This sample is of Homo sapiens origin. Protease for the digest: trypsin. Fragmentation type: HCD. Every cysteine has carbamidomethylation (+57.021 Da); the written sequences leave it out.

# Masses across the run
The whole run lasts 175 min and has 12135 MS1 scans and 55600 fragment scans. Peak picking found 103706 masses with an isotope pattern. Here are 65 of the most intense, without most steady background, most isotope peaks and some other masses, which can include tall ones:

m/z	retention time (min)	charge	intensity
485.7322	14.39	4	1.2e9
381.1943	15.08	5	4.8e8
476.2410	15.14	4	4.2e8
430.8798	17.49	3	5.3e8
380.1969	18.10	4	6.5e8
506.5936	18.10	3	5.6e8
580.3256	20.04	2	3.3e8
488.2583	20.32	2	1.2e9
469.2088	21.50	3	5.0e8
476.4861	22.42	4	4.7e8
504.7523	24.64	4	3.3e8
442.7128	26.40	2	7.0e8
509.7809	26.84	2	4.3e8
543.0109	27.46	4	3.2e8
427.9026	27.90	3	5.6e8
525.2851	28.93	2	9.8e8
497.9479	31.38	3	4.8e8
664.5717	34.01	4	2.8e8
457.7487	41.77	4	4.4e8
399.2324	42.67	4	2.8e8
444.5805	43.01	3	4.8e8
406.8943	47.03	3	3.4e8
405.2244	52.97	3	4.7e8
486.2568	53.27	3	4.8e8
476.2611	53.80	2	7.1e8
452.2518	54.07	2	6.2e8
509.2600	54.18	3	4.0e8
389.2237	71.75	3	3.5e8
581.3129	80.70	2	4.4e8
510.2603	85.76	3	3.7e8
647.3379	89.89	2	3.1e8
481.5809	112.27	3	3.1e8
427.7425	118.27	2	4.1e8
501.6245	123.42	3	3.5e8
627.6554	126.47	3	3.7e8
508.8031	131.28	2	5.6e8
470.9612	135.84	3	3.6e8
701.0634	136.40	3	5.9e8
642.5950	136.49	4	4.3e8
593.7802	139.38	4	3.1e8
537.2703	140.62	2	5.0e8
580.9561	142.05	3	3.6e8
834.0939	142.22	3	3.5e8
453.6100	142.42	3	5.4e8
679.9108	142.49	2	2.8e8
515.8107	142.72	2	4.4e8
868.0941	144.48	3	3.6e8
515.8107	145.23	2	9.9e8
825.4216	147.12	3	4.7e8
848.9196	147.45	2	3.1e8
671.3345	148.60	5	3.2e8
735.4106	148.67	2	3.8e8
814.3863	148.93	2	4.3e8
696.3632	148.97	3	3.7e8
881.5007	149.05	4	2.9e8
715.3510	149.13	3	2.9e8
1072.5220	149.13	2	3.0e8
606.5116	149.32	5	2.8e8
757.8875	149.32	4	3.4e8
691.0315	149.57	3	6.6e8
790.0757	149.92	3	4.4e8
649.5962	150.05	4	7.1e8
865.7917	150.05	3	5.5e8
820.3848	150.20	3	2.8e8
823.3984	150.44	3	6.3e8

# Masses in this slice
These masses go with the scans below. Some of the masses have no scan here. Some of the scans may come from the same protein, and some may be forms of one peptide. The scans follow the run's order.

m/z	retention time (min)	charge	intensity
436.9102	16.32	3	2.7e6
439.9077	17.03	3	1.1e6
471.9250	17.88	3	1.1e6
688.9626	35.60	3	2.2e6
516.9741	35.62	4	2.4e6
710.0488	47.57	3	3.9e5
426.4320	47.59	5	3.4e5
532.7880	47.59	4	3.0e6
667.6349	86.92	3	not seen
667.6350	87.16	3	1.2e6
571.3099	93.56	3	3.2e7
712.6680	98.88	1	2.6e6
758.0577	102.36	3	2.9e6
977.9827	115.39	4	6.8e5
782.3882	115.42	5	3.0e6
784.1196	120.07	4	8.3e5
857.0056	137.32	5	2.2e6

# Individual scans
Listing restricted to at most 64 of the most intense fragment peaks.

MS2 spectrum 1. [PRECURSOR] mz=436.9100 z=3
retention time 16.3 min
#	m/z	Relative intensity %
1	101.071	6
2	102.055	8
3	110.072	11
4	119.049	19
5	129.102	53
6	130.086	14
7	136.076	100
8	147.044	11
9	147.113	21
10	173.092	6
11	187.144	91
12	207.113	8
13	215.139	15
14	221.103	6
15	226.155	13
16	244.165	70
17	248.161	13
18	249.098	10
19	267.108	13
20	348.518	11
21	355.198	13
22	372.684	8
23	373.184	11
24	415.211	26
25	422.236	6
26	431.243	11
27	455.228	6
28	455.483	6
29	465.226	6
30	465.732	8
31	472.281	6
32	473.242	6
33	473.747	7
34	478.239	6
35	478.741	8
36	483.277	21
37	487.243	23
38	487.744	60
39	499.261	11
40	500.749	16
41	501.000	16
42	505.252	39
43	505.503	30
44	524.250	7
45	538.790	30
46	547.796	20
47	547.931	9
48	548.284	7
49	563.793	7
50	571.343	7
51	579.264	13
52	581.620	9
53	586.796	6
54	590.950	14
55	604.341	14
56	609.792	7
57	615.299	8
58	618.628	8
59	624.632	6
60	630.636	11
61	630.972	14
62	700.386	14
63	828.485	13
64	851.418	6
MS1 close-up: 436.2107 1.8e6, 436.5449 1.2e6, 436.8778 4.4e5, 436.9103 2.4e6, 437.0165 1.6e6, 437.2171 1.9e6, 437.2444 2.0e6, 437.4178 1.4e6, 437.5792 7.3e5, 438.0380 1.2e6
Putative peptide: TLEHKEVVEPK
Assignment confidence: 99%
Also possible: none found
From: Microtubule-associated protein 1A (MAP1A, P78559)
Interpreted peaks:
147.113 → y1
244.165 → y2
472.281 → y4
571.343 → y5
700.386 → y6
828.485 → y7
483.277 → y8(2+)
547.796 → y9(2+)
604.341 → y10(2+)
215.139 → b2
129.102 → y1-H2O
130.086 → y1-NH3
226.155 → y2-H2O
355.198 → y3-H2O
538.790 → y9-H2O(2+)
187.144 → a2
524.250 → internal EHKE
102.055 → imm. E
110.072 → imm. H

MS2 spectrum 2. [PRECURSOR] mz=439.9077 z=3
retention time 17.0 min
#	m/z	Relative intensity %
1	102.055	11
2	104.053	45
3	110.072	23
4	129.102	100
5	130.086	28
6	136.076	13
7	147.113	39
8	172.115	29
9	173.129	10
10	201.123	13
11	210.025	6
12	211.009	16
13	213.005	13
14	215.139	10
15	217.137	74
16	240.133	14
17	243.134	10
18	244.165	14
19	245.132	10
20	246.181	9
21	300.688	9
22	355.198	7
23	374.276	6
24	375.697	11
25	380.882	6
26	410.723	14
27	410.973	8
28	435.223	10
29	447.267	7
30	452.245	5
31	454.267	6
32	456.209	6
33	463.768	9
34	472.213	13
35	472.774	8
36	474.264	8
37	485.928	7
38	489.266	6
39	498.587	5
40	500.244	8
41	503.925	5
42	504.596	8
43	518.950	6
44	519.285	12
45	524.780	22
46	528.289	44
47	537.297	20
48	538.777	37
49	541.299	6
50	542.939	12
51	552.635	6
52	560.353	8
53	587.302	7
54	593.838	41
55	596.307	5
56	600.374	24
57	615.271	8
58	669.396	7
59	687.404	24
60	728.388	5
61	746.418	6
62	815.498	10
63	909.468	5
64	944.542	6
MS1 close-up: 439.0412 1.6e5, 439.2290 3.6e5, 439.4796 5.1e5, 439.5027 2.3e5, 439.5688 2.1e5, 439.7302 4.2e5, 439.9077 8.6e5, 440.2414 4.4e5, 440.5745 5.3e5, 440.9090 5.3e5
Putative peptide: MLEEKSPEKVK
Assignment confidence: 99%
Also possible: none found
From: Microtubule-associated protein 1A (MAP1A, P78559)
Interpreted peaks:
147.113 → y1
246.181 → y2
374.276 → y3
600.374 → y5
300.688 → y5(2+)
687.404 → y6
815.498 → y7
944.542 → y8
472.774 → y8(2+)
537.297 → y9(2+)
593.838 → y10(2+)
245.132 → b2
129.102 → y1-H2O
130.086 → y1-NH3
669.396 → y6-H2O
463.768 → y8-H2O(2+)
528.289 → y9-H2O(2+)
217.137 → a2
215.139 → internal LE-CO
243.134 → internal LE
355.198 → internal PEK
454.267 → internal PEKV
102.055 → imm. E
104.053 → imm. M

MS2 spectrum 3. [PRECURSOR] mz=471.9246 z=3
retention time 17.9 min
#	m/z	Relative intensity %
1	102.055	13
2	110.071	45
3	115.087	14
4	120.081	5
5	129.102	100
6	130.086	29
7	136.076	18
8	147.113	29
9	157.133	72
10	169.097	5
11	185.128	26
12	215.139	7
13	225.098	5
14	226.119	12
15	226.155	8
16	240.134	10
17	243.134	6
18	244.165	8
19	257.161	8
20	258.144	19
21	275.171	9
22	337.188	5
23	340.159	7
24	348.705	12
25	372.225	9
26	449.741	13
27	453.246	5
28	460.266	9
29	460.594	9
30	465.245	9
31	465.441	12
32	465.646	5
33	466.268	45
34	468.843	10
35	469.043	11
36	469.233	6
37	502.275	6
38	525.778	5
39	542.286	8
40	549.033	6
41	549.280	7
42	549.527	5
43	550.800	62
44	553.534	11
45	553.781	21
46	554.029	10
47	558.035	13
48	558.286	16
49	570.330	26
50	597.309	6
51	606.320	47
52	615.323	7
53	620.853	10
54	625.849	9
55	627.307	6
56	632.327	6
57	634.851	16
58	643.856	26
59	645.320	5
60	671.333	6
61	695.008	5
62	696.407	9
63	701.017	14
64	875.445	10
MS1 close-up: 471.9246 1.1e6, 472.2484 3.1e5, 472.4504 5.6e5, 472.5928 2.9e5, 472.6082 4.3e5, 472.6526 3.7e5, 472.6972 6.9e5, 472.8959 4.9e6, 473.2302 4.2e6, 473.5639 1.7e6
Putative peptide: ALEPKDKDLEQK
Assignment confidence: 99%
Also possible: none found
From: Microtubule-associated protein 1A (MAP1A, P78559)
Interpreted peaks:
147.113 → y1
275.171 → y2
632.327 → y5
875.445 → y7
502.275 → y8(2+)
550.800 → y9(2+)
615.323 → y10(2+)
185.128 → b2
129.102 → y1-H2O
130.086 → y1-NH3
257.161 → y2-H2O
258.144 → y2-NH3
542.286 → y9-NH3(2+)
606.320 → y10-H2O(2+)
157.133 → a2
372.225 → internal KDK
102.055 → imm. E

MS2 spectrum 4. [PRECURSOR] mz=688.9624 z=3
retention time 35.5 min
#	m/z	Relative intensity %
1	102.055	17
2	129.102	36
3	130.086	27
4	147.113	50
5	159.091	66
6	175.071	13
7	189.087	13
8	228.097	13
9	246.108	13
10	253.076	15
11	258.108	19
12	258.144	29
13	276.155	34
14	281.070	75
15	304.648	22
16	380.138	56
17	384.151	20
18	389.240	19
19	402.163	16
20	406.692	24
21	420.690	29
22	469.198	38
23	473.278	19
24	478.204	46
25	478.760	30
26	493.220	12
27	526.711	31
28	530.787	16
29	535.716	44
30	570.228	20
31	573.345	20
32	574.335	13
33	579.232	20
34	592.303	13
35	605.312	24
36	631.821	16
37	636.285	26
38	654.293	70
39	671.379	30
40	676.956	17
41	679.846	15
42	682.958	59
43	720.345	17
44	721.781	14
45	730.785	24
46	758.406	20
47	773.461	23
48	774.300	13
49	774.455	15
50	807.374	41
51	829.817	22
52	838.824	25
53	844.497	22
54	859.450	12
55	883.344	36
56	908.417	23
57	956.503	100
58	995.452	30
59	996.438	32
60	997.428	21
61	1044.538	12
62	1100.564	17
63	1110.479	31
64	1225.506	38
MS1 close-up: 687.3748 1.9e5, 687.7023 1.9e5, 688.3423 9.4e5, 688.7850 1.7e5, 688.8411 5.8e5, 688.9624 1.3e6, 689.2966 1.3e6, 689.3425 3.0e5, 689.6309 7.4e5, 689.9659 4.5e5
Putative peptide: ESGRSHWDDSTSDSELEK
Assignment confidence: 99%
Also possible: none found
From: Microtubule-associated protein 1A (MAP1A, P78559)
Interpreted peaks:
147.113 → y1
276.155 → y2
389.240 → y3
605.312 → y5
720.345 → y6
807.374 → y7
908.417 → y8
995.452 → y9
1110.479 → y10
1225.506 → y11
654.293 → b6
420.690 → b7(2+)
478.204 → b8(2+)
535.716 → b9(2+)
579.232 → b10(2+)
730.785 → b13(2+)
774.300 → b14(2+)
838.824 → b15(2+)
129.102 → y1-H2O
130.086 → y1-NH3
258.144 → y2-H2O
636.285 → b6-H2O
469.198 → b8-H2O(2+)
526.711 → b9-H2O(2+)
570.228 → b10-H2O(2+)
721.781 → b13-H2O(2+)
829.817 → b15-H2O(2+)
102.055 → a1
189.087 → a2
246.108 → a3
682.958 → p-H2O(3+)
159.091 → imm. W

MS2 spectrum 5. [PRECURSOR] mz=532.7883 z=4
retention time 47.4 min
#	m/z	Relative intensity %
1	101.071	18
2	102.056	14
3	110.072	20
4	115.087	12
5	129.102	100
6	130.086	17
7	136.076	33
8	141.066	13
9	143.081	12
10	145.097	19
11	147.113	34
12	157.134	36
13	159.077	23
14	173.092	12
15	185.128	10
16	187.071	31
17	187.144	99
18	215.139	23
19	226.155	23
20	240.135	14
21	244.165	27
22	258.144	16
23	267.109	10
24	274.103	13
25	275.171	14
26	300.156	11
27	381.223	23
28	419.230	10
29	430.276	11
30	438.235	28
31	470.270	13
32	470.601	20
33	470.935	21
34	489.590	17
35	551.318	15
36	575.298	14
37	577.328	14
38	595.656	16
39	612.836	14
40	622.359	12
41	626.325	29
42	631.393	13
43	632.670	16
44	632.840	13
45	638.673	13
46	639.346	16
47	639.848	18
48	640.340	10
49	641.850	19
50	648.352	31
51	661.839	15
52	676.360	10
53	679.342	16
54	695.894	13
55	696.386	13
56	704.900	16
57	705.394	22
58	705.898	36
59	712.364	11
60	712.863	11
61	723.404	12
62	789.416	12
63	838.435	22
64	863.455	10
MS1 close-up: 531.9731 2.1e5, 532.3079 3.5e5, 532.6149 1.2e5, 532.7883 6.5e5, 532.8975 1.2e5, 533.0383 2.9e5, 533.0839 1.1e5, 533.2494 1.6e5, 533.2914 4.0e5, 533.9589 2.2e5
Putative peptide: TLEHKEVVEPKDTAIYQK
Assignment confidence: 99%
Also possible: none found
From: Microtubule-associated protein 1A (MAP1A, P78559)
Interpreted peaks:
147.113 → y1
275.171 → y2
438.235 → y3
551.318 → y4
622.359 → y5
723.404 → y6
838.435 → y7
695.894 → y12(2+)
595.656 → y15(3+)
638.673 → y16(3+)
676.360 → y17(3+)
215.139 → b2
419.230 → b7(2+)
789.416 → b14(2+)
129.102 → y1-H2O
130.086 → y1-NH3
258.144 → y2-NH3
705.394 → y6-H2O
187.144 → a2
101.071 → imm. Q
102.056 → imm. E
110.072 → imm. H
136.076 → imm. Y

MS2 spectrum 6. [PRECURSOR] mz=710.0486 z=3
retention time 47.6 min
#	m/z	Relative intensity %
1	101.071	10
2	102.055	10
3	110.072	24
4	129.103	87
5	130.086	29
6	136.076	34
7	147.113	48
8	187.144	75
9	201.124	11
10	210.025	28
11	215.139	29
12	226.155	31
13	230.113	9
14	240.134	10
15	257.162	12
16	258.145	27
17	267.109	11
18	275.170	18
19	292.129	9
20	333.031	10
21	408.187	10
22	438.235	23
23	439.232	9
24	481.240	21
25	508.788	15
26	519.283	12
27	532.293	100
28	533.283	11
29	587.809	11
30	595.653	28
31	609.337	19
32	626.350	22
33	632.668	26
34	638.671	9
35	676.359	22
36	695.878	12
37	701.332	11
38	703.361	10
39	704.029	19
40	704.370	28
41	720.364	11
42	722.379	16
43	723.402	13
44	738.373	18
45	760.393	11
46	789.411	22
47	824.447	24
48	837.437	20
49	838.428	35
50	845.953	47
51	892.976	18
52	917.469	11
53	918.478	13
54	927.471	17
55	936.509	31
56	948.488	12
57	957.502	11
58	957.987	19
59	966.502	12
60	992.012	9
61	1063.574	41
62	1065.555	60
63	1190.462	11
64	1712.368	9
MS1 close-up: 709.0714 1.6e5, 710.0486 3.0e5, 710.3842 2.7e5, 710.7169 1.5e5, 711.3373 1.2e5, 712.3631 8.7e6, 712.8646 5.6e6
The same neutral mass as scan 5, at another charge and at about the same time. Recurring here: that scan's y2, y3, y6, y7, y12(2+), y15(3+), y16(3+) and y17(3+).
Putative peptide: TLEHKEVVEPKDTAIYQK
Assignment confidence: 99%
Also possible: none found
From: Microtubule-associated protein 1A (MAP1A, P78559)
Interpreted peaks:
147.113 → y1
275.170 → y2
438.235 → y3
723.402 → y6
838.428 → y7
1063.574 → y9
532.293 → y9(2+)
695.878 → y12(2+)
760.393 → y13(2+)
824.447 → y14(2+)
892.976 → y15(2+)
595.653 → y15(3+)
957.502 → y16(2+)
638.671 → y16(3+)
676.359 → y17(3+)
215.139 → b2
481.240 → b4
609.337 → b5
738.373 → b6
837.437 → b7
936.509 → b8
1065.555 → b9
533.283 → b9(2+)
703.361 → b12(2+)
789.411 → b14(2+)
845.953 → b15(2+)
927.471 → b16(2+)
129.103 → y1-H2O
130.086 → y1-NH3
257.162 → y2-H2O
258.145 → y2-NH3
587.809 → y10-H2O(2+)
948.488 → y16-H2O(2+)
720.364 → b6-H2O
918.478 → b16-H2O(2+)
187.144 → a2
704.370 → p-NH3(3+)
226.155 → internal PK
267.109 → internal EH
292.129 → internal YQ
626.350 → internal PKDTAI
101.071 → imm. Q
102.055 → imm. E
110.072 → imm. H
136.076 → imm. Y

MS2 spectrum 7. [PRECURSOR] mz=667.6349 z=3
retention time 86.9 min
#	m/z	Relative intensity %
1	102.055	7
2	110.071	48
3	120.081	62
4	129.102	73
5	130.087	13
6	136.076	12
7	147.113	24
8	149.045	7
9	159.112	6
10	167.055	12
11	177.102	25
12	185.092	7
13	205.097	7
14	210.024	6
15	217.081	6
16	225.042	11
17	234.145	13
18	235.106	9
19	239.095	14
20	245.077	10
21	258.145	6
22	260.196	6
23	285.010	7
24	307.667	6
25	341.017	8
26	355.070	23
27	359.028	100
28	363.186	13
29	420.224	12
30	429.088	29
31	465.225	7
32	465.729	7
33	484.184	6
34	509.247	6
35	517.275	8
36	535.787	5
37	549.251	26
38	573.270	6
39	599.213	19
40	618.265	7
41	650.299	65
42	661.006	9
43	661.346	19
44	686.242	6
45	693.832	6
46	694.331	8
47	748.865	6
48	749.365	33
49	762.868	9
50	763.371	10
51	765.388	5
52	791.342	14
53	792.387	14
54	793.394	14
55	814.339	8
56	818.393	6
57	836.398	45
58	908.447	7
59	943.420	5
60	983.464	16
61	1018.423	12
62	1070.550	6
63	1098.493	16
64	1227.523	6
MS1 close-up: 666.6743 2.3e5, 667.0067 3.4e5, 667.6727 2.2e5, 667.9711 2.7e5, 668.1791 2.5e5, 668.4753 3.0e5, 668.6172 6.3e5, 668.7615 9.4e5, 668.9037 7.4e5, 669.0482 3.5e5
Putative peptide: GFKSPPCEDFSVTGESEK
Assignment confidence: 99%
Also possible: none found
From: Microtubule-associated protein 1A (MAP1A, P78559)
Interpreted peaks:
147.113 → y1
363.186 → y3
549.251 → y5
650.299 → y6
749.365 → y7
836.398 → y8
983.464 → y9
1098.493 → y10
1227.523 → y11
791.342 → y14(2+)
205.097 → b2
420.224 → b4
517.275 → b5
307.667 → b6(2+)
1018.423 → b9
129.102 → y1-H2O
130.087 → y1-NH3
258.145 → y2-H2O
818.393 → y8-H2O
177.102 → a2
185.092 → internal SP
217.081 → internal ES
235.106 → internal FS
245.077 → internal ED
484.184 → internal PPCE
599.213 → internal PPCED
102.055 → imm. E
120.081 → imm. F

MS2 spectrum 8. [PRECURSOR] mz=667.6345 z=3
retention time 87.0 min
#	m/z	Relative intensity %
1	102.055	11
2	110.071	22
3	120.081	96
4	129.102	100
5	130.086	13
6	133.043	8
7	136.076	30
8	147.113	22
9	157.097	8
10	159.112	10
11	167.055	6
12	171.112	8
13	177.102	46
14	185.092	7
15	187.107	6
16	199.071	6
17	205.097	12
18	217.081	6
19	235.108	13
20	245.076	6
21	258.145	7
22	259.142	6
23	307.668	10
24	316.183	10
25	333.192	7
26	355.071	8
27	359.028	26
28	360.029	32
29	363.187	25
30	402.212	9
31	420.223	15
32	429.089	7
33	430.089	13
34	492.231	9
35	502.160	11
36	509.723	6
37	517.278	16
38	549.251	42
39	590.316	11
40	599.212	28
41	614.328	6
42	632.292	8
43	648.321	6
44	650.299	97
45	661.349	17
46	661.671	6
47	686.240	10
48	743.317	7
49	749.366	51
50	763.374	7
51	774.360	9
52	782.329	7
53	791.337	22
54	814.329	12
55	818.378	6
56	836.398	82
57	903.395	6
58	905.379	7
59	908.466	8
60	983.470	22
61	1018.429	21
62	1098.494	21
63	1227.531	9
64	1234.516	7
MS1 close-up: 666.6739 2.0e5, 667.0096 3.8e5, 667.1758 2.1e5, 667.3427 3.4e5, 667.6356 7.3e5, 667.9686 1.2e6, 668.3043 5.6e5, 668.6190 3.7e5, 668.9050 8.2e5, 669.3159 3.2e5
The same precursor as scan 7 and at about the same time. Shared peaks include scan 7's y5, y6, y7, y8, y9, y10, y11 and y14(2+).
Putative peptide: GFKSPPCEDFSVTGESEK
Assignment confidence: 99%
Also possible: none found
From: Microtubule-associated protein 1A (MAP1A, P78559)
Interpreted peaks:
147.113 → y1
363.187 → y3
492.231 → y4
549.251 → y5
650.299 → y6
749.366 → y7
836.398 → y8
983.470 → y9
1098.494 → y10
1227.531 → y11
791.337 → y14(2+)
205.097 → b2
333.192 → b3
420.223 → b4
517.278 → b5
259.142 → b5(2+)
614.328 → b6
307.668 → b6(2+)
774.360 → b7
903.395 → b8
1018.429 → b9
509.723 → b9(2+)
129.102 → y1-H2O
130.086 → y1-NH3
258.145 → y2-H2O
632.292 → y6-H2O
782.329 → y14-H2O(2+)
402.212 → b4-H2O
1234.516 → b11-H2O
177.102 → a2
157.097 → internal SP-CO
159.112 → internal SV-CO
185.092 → internal SP
187.107 → internal SV
199.071 → internal ES-H2O
217.081 → internal ES
235.108 → internal FS
245.076 → internal ED
502.160 → internal PCED
599.212 → internal PPCED
102.055 → imm. E
120.081 → imm. F
133.043 → imm. C(cam)

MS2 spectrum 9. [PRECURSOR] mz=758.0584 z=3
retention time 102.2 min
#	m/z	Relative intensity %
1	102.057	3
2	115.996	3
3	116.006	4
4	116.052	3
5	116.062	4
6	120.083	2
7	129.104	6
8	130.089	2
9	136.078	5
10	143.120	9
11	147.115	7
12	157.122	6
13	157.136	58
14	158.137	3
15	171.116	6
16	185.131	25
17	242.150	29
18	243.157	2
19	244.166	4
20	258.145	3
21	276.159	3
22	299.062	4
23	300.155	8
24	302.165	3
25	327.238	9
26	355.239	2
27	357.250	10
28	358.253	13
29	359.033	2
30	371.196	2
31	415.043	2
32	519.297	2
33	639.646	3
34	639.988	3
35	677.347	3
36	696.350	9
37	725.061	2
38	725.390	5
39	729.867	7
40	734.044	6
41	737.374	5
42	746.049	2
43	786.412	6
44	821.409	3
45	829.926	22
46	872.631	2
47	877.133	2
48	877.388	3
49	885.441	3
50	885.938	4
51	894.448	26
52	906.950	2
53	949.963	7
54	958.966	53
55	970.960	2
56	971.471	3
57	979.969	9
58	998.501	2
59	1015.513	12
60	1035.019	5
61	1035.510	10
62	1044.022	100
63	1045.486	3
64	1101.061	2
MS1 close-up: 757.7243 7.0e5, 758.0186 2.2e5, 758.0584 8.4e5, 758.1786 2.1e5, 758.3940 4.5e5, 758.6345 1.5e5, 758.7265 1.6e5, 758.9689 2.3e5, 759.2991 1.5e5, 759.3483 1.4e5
Putative peptide: ALGLEESLVQEGRAREQEEK as its M+1 isotope
Assignment confidence: 90%
Also possible: none found
From: Microtubule-associated protein 1A (MAP1A, P78559)
Interpreted peaks:
147.115 → y1
276.159 → y2
729.867 → y12(2+)
786.412 → y13(2+)
829.926 → y14(2+)
894.448 → y15(2+)
958.966 → y16(2+)
1015.513 → y17(2+)
677.347 → y17(3+)
1044.022 → y18(2+)
696.350 → y18(3+)
734.044 → y19(3+)
185.131 → b2
242.150 → b3
355.239 → b4
998.501 → b18(2+)
130.089 → y1-NH3
258.145 → y2-H2O
821.409 → y14-NH3(2+)
885.441 → y15-H2O(2+)
885.938 → y15-NH3(2+)
949.963 → y16-H2O(2+)
1035.019 → y18-H2O(2+)
1035.510 → y18-NH3(2+)
157.136 → a2
327.238 → a4
300.155 → internal GLE
158.137 → a2 M+1

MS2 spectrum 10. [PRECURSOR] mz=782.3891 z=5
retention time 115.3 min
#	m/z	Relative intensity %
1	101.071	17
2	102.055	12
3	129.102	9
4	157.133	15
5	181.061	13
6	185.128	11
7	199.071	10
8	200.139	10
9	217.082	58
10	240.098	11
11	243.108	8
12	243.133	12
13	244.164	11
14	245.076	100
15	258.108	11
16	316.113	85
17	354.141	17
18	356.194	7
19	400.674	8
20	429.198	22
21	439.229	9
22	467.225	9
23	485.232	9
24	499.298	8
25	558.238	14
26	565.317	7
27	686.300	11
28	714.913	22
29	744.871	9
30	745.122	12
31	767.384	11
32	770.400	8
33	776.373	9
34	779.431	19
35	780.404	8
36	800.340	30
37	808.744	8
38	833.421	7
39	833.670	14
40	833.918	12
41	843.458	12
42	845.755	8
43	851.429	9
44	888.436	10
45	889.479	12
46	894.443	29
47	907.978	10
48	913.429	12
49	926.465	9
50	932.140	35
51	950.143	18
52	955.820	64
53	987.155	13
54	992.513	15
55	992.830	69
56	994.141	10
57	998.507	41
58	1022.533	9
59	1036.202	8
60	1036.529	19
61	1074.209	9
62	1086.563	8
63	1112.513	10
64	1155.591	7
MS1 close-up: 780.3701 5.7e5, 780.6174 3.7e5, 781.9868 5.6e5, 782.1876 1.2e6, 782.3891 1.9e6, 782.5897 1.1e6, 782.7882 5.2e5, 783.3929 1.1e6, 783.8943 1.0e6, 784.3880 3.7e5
Putative peptide: DEALEQNIQALEENHQTQEQESLVQEDKTRKPK as its M+2 isotope
Assignment confidence: 95%
Also possible: none found
From: Microtubule-associated protein 1A (MAP1A, P78559)
Interpreted peaks:
244.164 → y2
565.317 → y9(2+)
714.913 → y12(2+)
779.431 → y13(2+)
843.458 → y14(2+)
907.978 → y15(2+)
1022.533 → y17(2+)
1086.563 → y18(2+)
770.400 → y19(3+)
851.429 → y21(3+)
894.443 → y22(3+)
932.140 → y23(3+)
955.820 → y24(3+)
998.507 → y25(3+)
1036.202 → y26(3+)
1074.209 → y27(3+)
245.076 → b2
316.113 → b3
429.198 → b4
558.238 → b5
686.300 → b6
800.340 → b7
913.429 → b8
1112.513 → b10
129.102 → y1-H2O
217.082 → a2
157.133 → internal AL-CO
185.128 → internal AL
240.098 → internal EQ-H2O
243.108 → internal QN
243.133 → internal LE
258.108 → internal EQ
356.194 → internal QNI
485.232 → internal LEQN
101.071 → imm. Q
102.055 → imm. E
1036.529 → y26(3+) M+1

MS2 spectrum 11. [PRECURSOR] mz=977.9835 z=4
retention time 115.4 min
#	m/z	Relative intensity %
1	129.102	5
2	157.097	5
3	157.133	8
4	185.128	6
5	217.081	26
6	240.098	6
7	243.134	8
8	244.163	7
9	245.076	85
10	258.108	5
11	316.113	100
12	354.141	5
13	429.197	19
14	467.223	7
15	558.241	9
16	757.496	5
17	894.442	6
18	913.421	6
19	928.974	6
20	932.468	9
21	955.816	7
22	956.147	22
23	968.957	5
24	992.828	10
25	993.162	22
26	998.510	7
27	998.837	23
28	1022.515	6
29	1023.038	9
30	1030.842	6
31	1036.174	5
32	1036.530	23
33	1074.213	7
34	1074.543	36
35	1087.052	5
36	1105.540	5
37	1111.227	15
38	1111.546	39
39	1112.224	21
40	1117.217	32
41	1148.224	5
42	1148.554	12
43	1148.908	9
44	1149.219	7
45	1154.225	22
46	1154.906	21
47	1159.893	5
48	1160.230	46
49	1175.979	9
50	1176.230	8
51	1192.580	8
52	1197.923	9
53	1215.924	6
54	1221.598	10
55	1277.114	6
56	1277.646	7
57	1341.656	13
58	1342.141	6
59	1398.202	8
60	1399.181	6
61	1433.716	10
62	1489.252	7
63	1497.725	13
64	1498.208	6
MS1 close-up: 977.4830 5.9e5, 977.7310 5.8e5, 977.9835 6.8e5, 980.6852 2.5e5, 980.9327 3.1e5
Putative peptide: DEALEQNIQALEENHQTQEQESLVQ(+0.98)EDKTRKPK as its M+2 isotope
Assignment confidence: 30%
Also possible: DEALEQNIQALEENHQTQEQ(+0.98)ESLVQEDKTRKPK as its M+2 isotope 25%; DEALEQNIQALEENHQTQ(+0.98)EQESLVQEDKTRKPK as its M+2 isotope 20%; DEALEQNIQALEENHQ(+0.98)TQEQESLVQEDKTRKPK as its M+2 isotope 5%
From: Microtubule-associated protein 1A (MAP1A, P78559)
Interpreted peaks for the leading candidate:
244.163 → y2
757.496 → y6
1023.038 → y17(2+)
1087.052 → y18(2+)
1277.114 → y21(2+)
1341.656 → y22(2+)
1398.202 → y23(2+)
932.468 → y23(3+)
1433.716 → y24(2+)
956.147 → y24(3+)
1497.725 → y25(2+)
998.837 → y25(3+)
1036.530 → y26(3+)
1074.543 → y27(3+)
1117.217 → y28(3+)
1160.230 → y29(3+)
1197.923 → y30(3+)
1221.598 → y31(3+)
245.076 → b2
316.113 → b3
429.197 → b4
558.241 → b5
913.421 → b8
129.102 → y1-H2O
1489.252 → y25-NH3(2+)
217.081 → a2
157.133 → internal AL-CO
185.128 → internal AL
240.098 → internal EQ-H2O
243.134 → internal LE
258.108 → internal EQ

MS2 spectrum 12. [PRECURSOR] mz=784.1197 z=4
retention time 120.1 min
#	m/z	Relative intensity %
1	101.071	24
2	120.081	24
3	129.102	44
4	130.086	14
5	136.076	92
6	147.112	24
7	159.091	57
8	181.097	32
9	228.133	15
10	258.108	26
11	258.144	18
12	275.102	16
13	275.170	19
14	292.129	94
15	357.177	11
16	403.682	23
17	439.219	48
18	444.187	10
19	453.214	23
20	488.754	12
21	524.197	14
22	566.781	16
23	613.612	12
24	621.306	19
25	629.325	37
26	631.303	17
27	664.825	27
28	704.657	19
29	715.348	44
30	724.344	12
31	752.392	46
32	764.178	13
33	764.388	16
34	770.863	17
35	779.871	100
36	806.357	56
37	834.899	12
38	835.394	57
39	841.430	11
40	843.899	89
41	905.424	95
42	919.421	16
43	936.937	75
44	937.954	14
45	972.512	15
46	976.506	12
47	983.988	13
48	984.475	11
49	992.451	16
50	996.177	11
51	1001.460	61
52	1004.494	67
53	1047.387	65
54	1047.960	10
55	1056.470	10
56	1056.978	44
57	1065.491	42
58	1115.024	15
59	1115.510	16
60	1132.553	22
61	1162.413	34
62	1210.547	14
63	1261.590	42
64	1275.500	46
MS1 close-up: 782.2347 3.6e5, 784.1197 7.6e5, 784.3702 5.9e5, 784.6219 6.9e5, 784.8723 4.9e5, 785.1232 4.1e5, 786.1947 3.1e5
Putative peptide: YWRGQDVVQEWQETSPTREEPAGEQK
Assignment confidence: 99%
Also possible: none found
From: Microtubule-associated protein 1A (MAP1A, P78559)
Interpreted peaks:
147.112 → y1
275.170 → y2
629.325 → y6
621.306 → y11(2+)
664.825 → y12(2+)
715.348 → y13(2+)
779.871 → y14(2+)
843.899 → y15(2+)
936.937 → y16(2+)
1001.460 → y17(2+)
1065.491 → y18(2+)
1115.024 → y19(2+)
806.357 → b6
403.682 → b6(2+)
905.424 → b7
453.214 → b7(2+)
1004.494 → b8
1132.553 → b9
566.781 → b9(2+)
1261.590 → b10
631.303 → b10(2+)
724.344 → b11(2+)
129.102 → y1-H2O
130.086 → y1-NH3
258.144 → y2-NH3
770.863 → y14-H2O(2+)
834.899 → y15-H2O(2+)
835.394 → y15-NH3(2+)
992.451 → y17-H2O(2+)
1056.978 → y18-NH3(2+)
228.133 → internal VQ
258.108 → internal QE
357.177 → internal VQE
444.187 → internal QEW
101.071 → imm. Q
136.076 → imm. Y
159.091 → imm. W

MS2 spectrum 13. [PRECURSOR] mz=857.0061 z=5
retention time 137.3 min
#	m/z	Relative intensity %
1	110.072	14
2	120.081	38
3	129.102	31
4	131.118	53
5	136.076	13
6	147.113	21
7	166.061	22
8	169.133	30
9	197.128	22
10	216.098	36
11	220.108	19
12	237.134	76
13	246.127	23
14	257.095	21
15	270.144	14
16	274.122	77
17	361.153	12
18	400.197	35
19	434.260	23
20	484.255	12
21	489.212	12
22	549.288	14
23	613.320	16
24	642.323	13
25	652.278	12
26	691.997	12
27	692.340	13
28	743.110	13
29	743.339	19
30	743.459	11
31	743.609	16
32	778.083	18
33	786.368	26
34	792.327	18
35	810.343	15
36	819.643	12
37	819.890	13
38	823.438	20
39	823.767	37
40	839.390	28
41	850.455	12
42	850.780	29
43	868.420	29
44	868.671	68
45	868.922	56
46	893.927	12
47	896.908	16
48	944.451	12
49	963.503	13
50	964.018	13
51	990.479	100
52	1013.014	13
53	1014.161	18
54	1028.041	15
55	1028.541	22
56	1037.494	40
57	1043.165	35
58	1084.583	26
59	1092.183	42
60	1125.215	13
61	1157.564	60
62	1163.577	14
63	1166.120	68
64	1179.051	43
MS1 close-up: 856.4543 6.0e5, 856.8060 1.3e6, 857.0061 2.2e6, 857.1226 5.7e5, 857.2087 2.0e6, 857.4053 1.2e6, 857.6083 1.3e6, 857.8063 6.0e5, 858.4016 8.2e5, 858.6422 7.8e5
Putative peptide: LCSQYGTPVFSAPGHALHPGEPALGEAEERCLSPDDSTVK as its M+1 isotope
Assignment confidence: 90%
Also possible: none found
From: Microtubule-associated protein 1A (MAP1A, P78559)
Interpreted peaks:
147.113 → y1
434.260 → y4
549.288 → y5
896.908 → y16(2+)
1037.494 → y19(2+)
691.997 → y19(3+)
1179.051 → y22(2+)
786.368 → y22(3+)
990.479 → y28(3+)
1014.161 → y29(3+)
1043.165 → y30(3+)
1092.183 → y31(3+)
1125.215 → y32(3+)
1157.564 → y33(3+)
274.122 → b2
361.153 → b3
489.212 → b4
652.278 → b5
810.343 → b7
893.927 → b17(2+)
129.102 → y1-H2O
944.451 → y9-NH3
792.327 → b7-H2O
246.127 → a2
169.133 → internal PV-CO
197.128 → internal PV
216.098 → internal SQ
613.320 → internal PGHALH
110.072 → imm. H
120.081 → imm. F
136.076 → imm. Y

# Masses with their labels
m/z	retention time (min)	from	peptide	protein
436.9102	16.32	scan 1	TLEHKEVVEPK	MAP1A
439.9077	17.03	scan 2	MLEEKSPEKVK	MAP1A
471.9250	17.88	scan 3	ALEPKDKDLEQK	MAP1A
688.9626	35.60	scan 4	ESGRSHWDDSTSDSELEK	MAP1A
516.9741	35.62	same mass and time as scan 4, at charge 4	ESGRSHWDDSTSDSELEK	MAP1A
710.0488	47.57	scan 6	TLEHKEVVEPKDTAIYQK	MAP1A
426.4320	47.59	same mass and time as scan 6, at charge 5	TLEHKEVVEPKDTAIYQK	MAP1A
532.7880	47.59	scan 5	TLEHKEVVEPKDTAIYQK	MAP1A
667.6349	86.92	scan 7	GFKSPPCEDFSVTGESEK	MAP1A
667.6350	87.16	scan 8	GFKSPPCEDFSVTGESEK	MAP1A
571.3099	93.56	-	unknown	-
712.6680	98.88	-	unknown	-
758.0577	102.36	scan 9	ALGLEESLVQEGRAREQEEK as its M+1 isotope	MAP1A
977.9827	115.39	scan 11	DEALEQNIQALEENHQTQEQESLVQ(+0.98)EDKTRKPK as its M+2 isotope (uncertain)	MAP1A
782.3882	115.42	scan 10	DEALEQNIQALEENHQTQEQESLVQEDKTRKPK as its M+2 isotope	MAP1A
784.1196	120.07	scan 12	YWRGQDVVQEWQETSPTREEPAGEQK	MAP1A
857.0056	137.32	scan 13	LCSQYGTPVFSAPGHALHPGEPALGEAEERCLSPDDSTVK as its M+1 isotope	MAP1A

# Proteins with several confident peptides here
- Scans 1, 2, 3, 4, 5, 6, 7, 8, 9, 10, 11, 12 and 13: 10 peptides of Microtubule-associated protein 1A (MAP1A, P78559). These scans cover residues 906-923, 954-993, 1373-1390, 1470-1481, 1562-1605, 1620-1665 and 2095-2112 of its 2803 residues.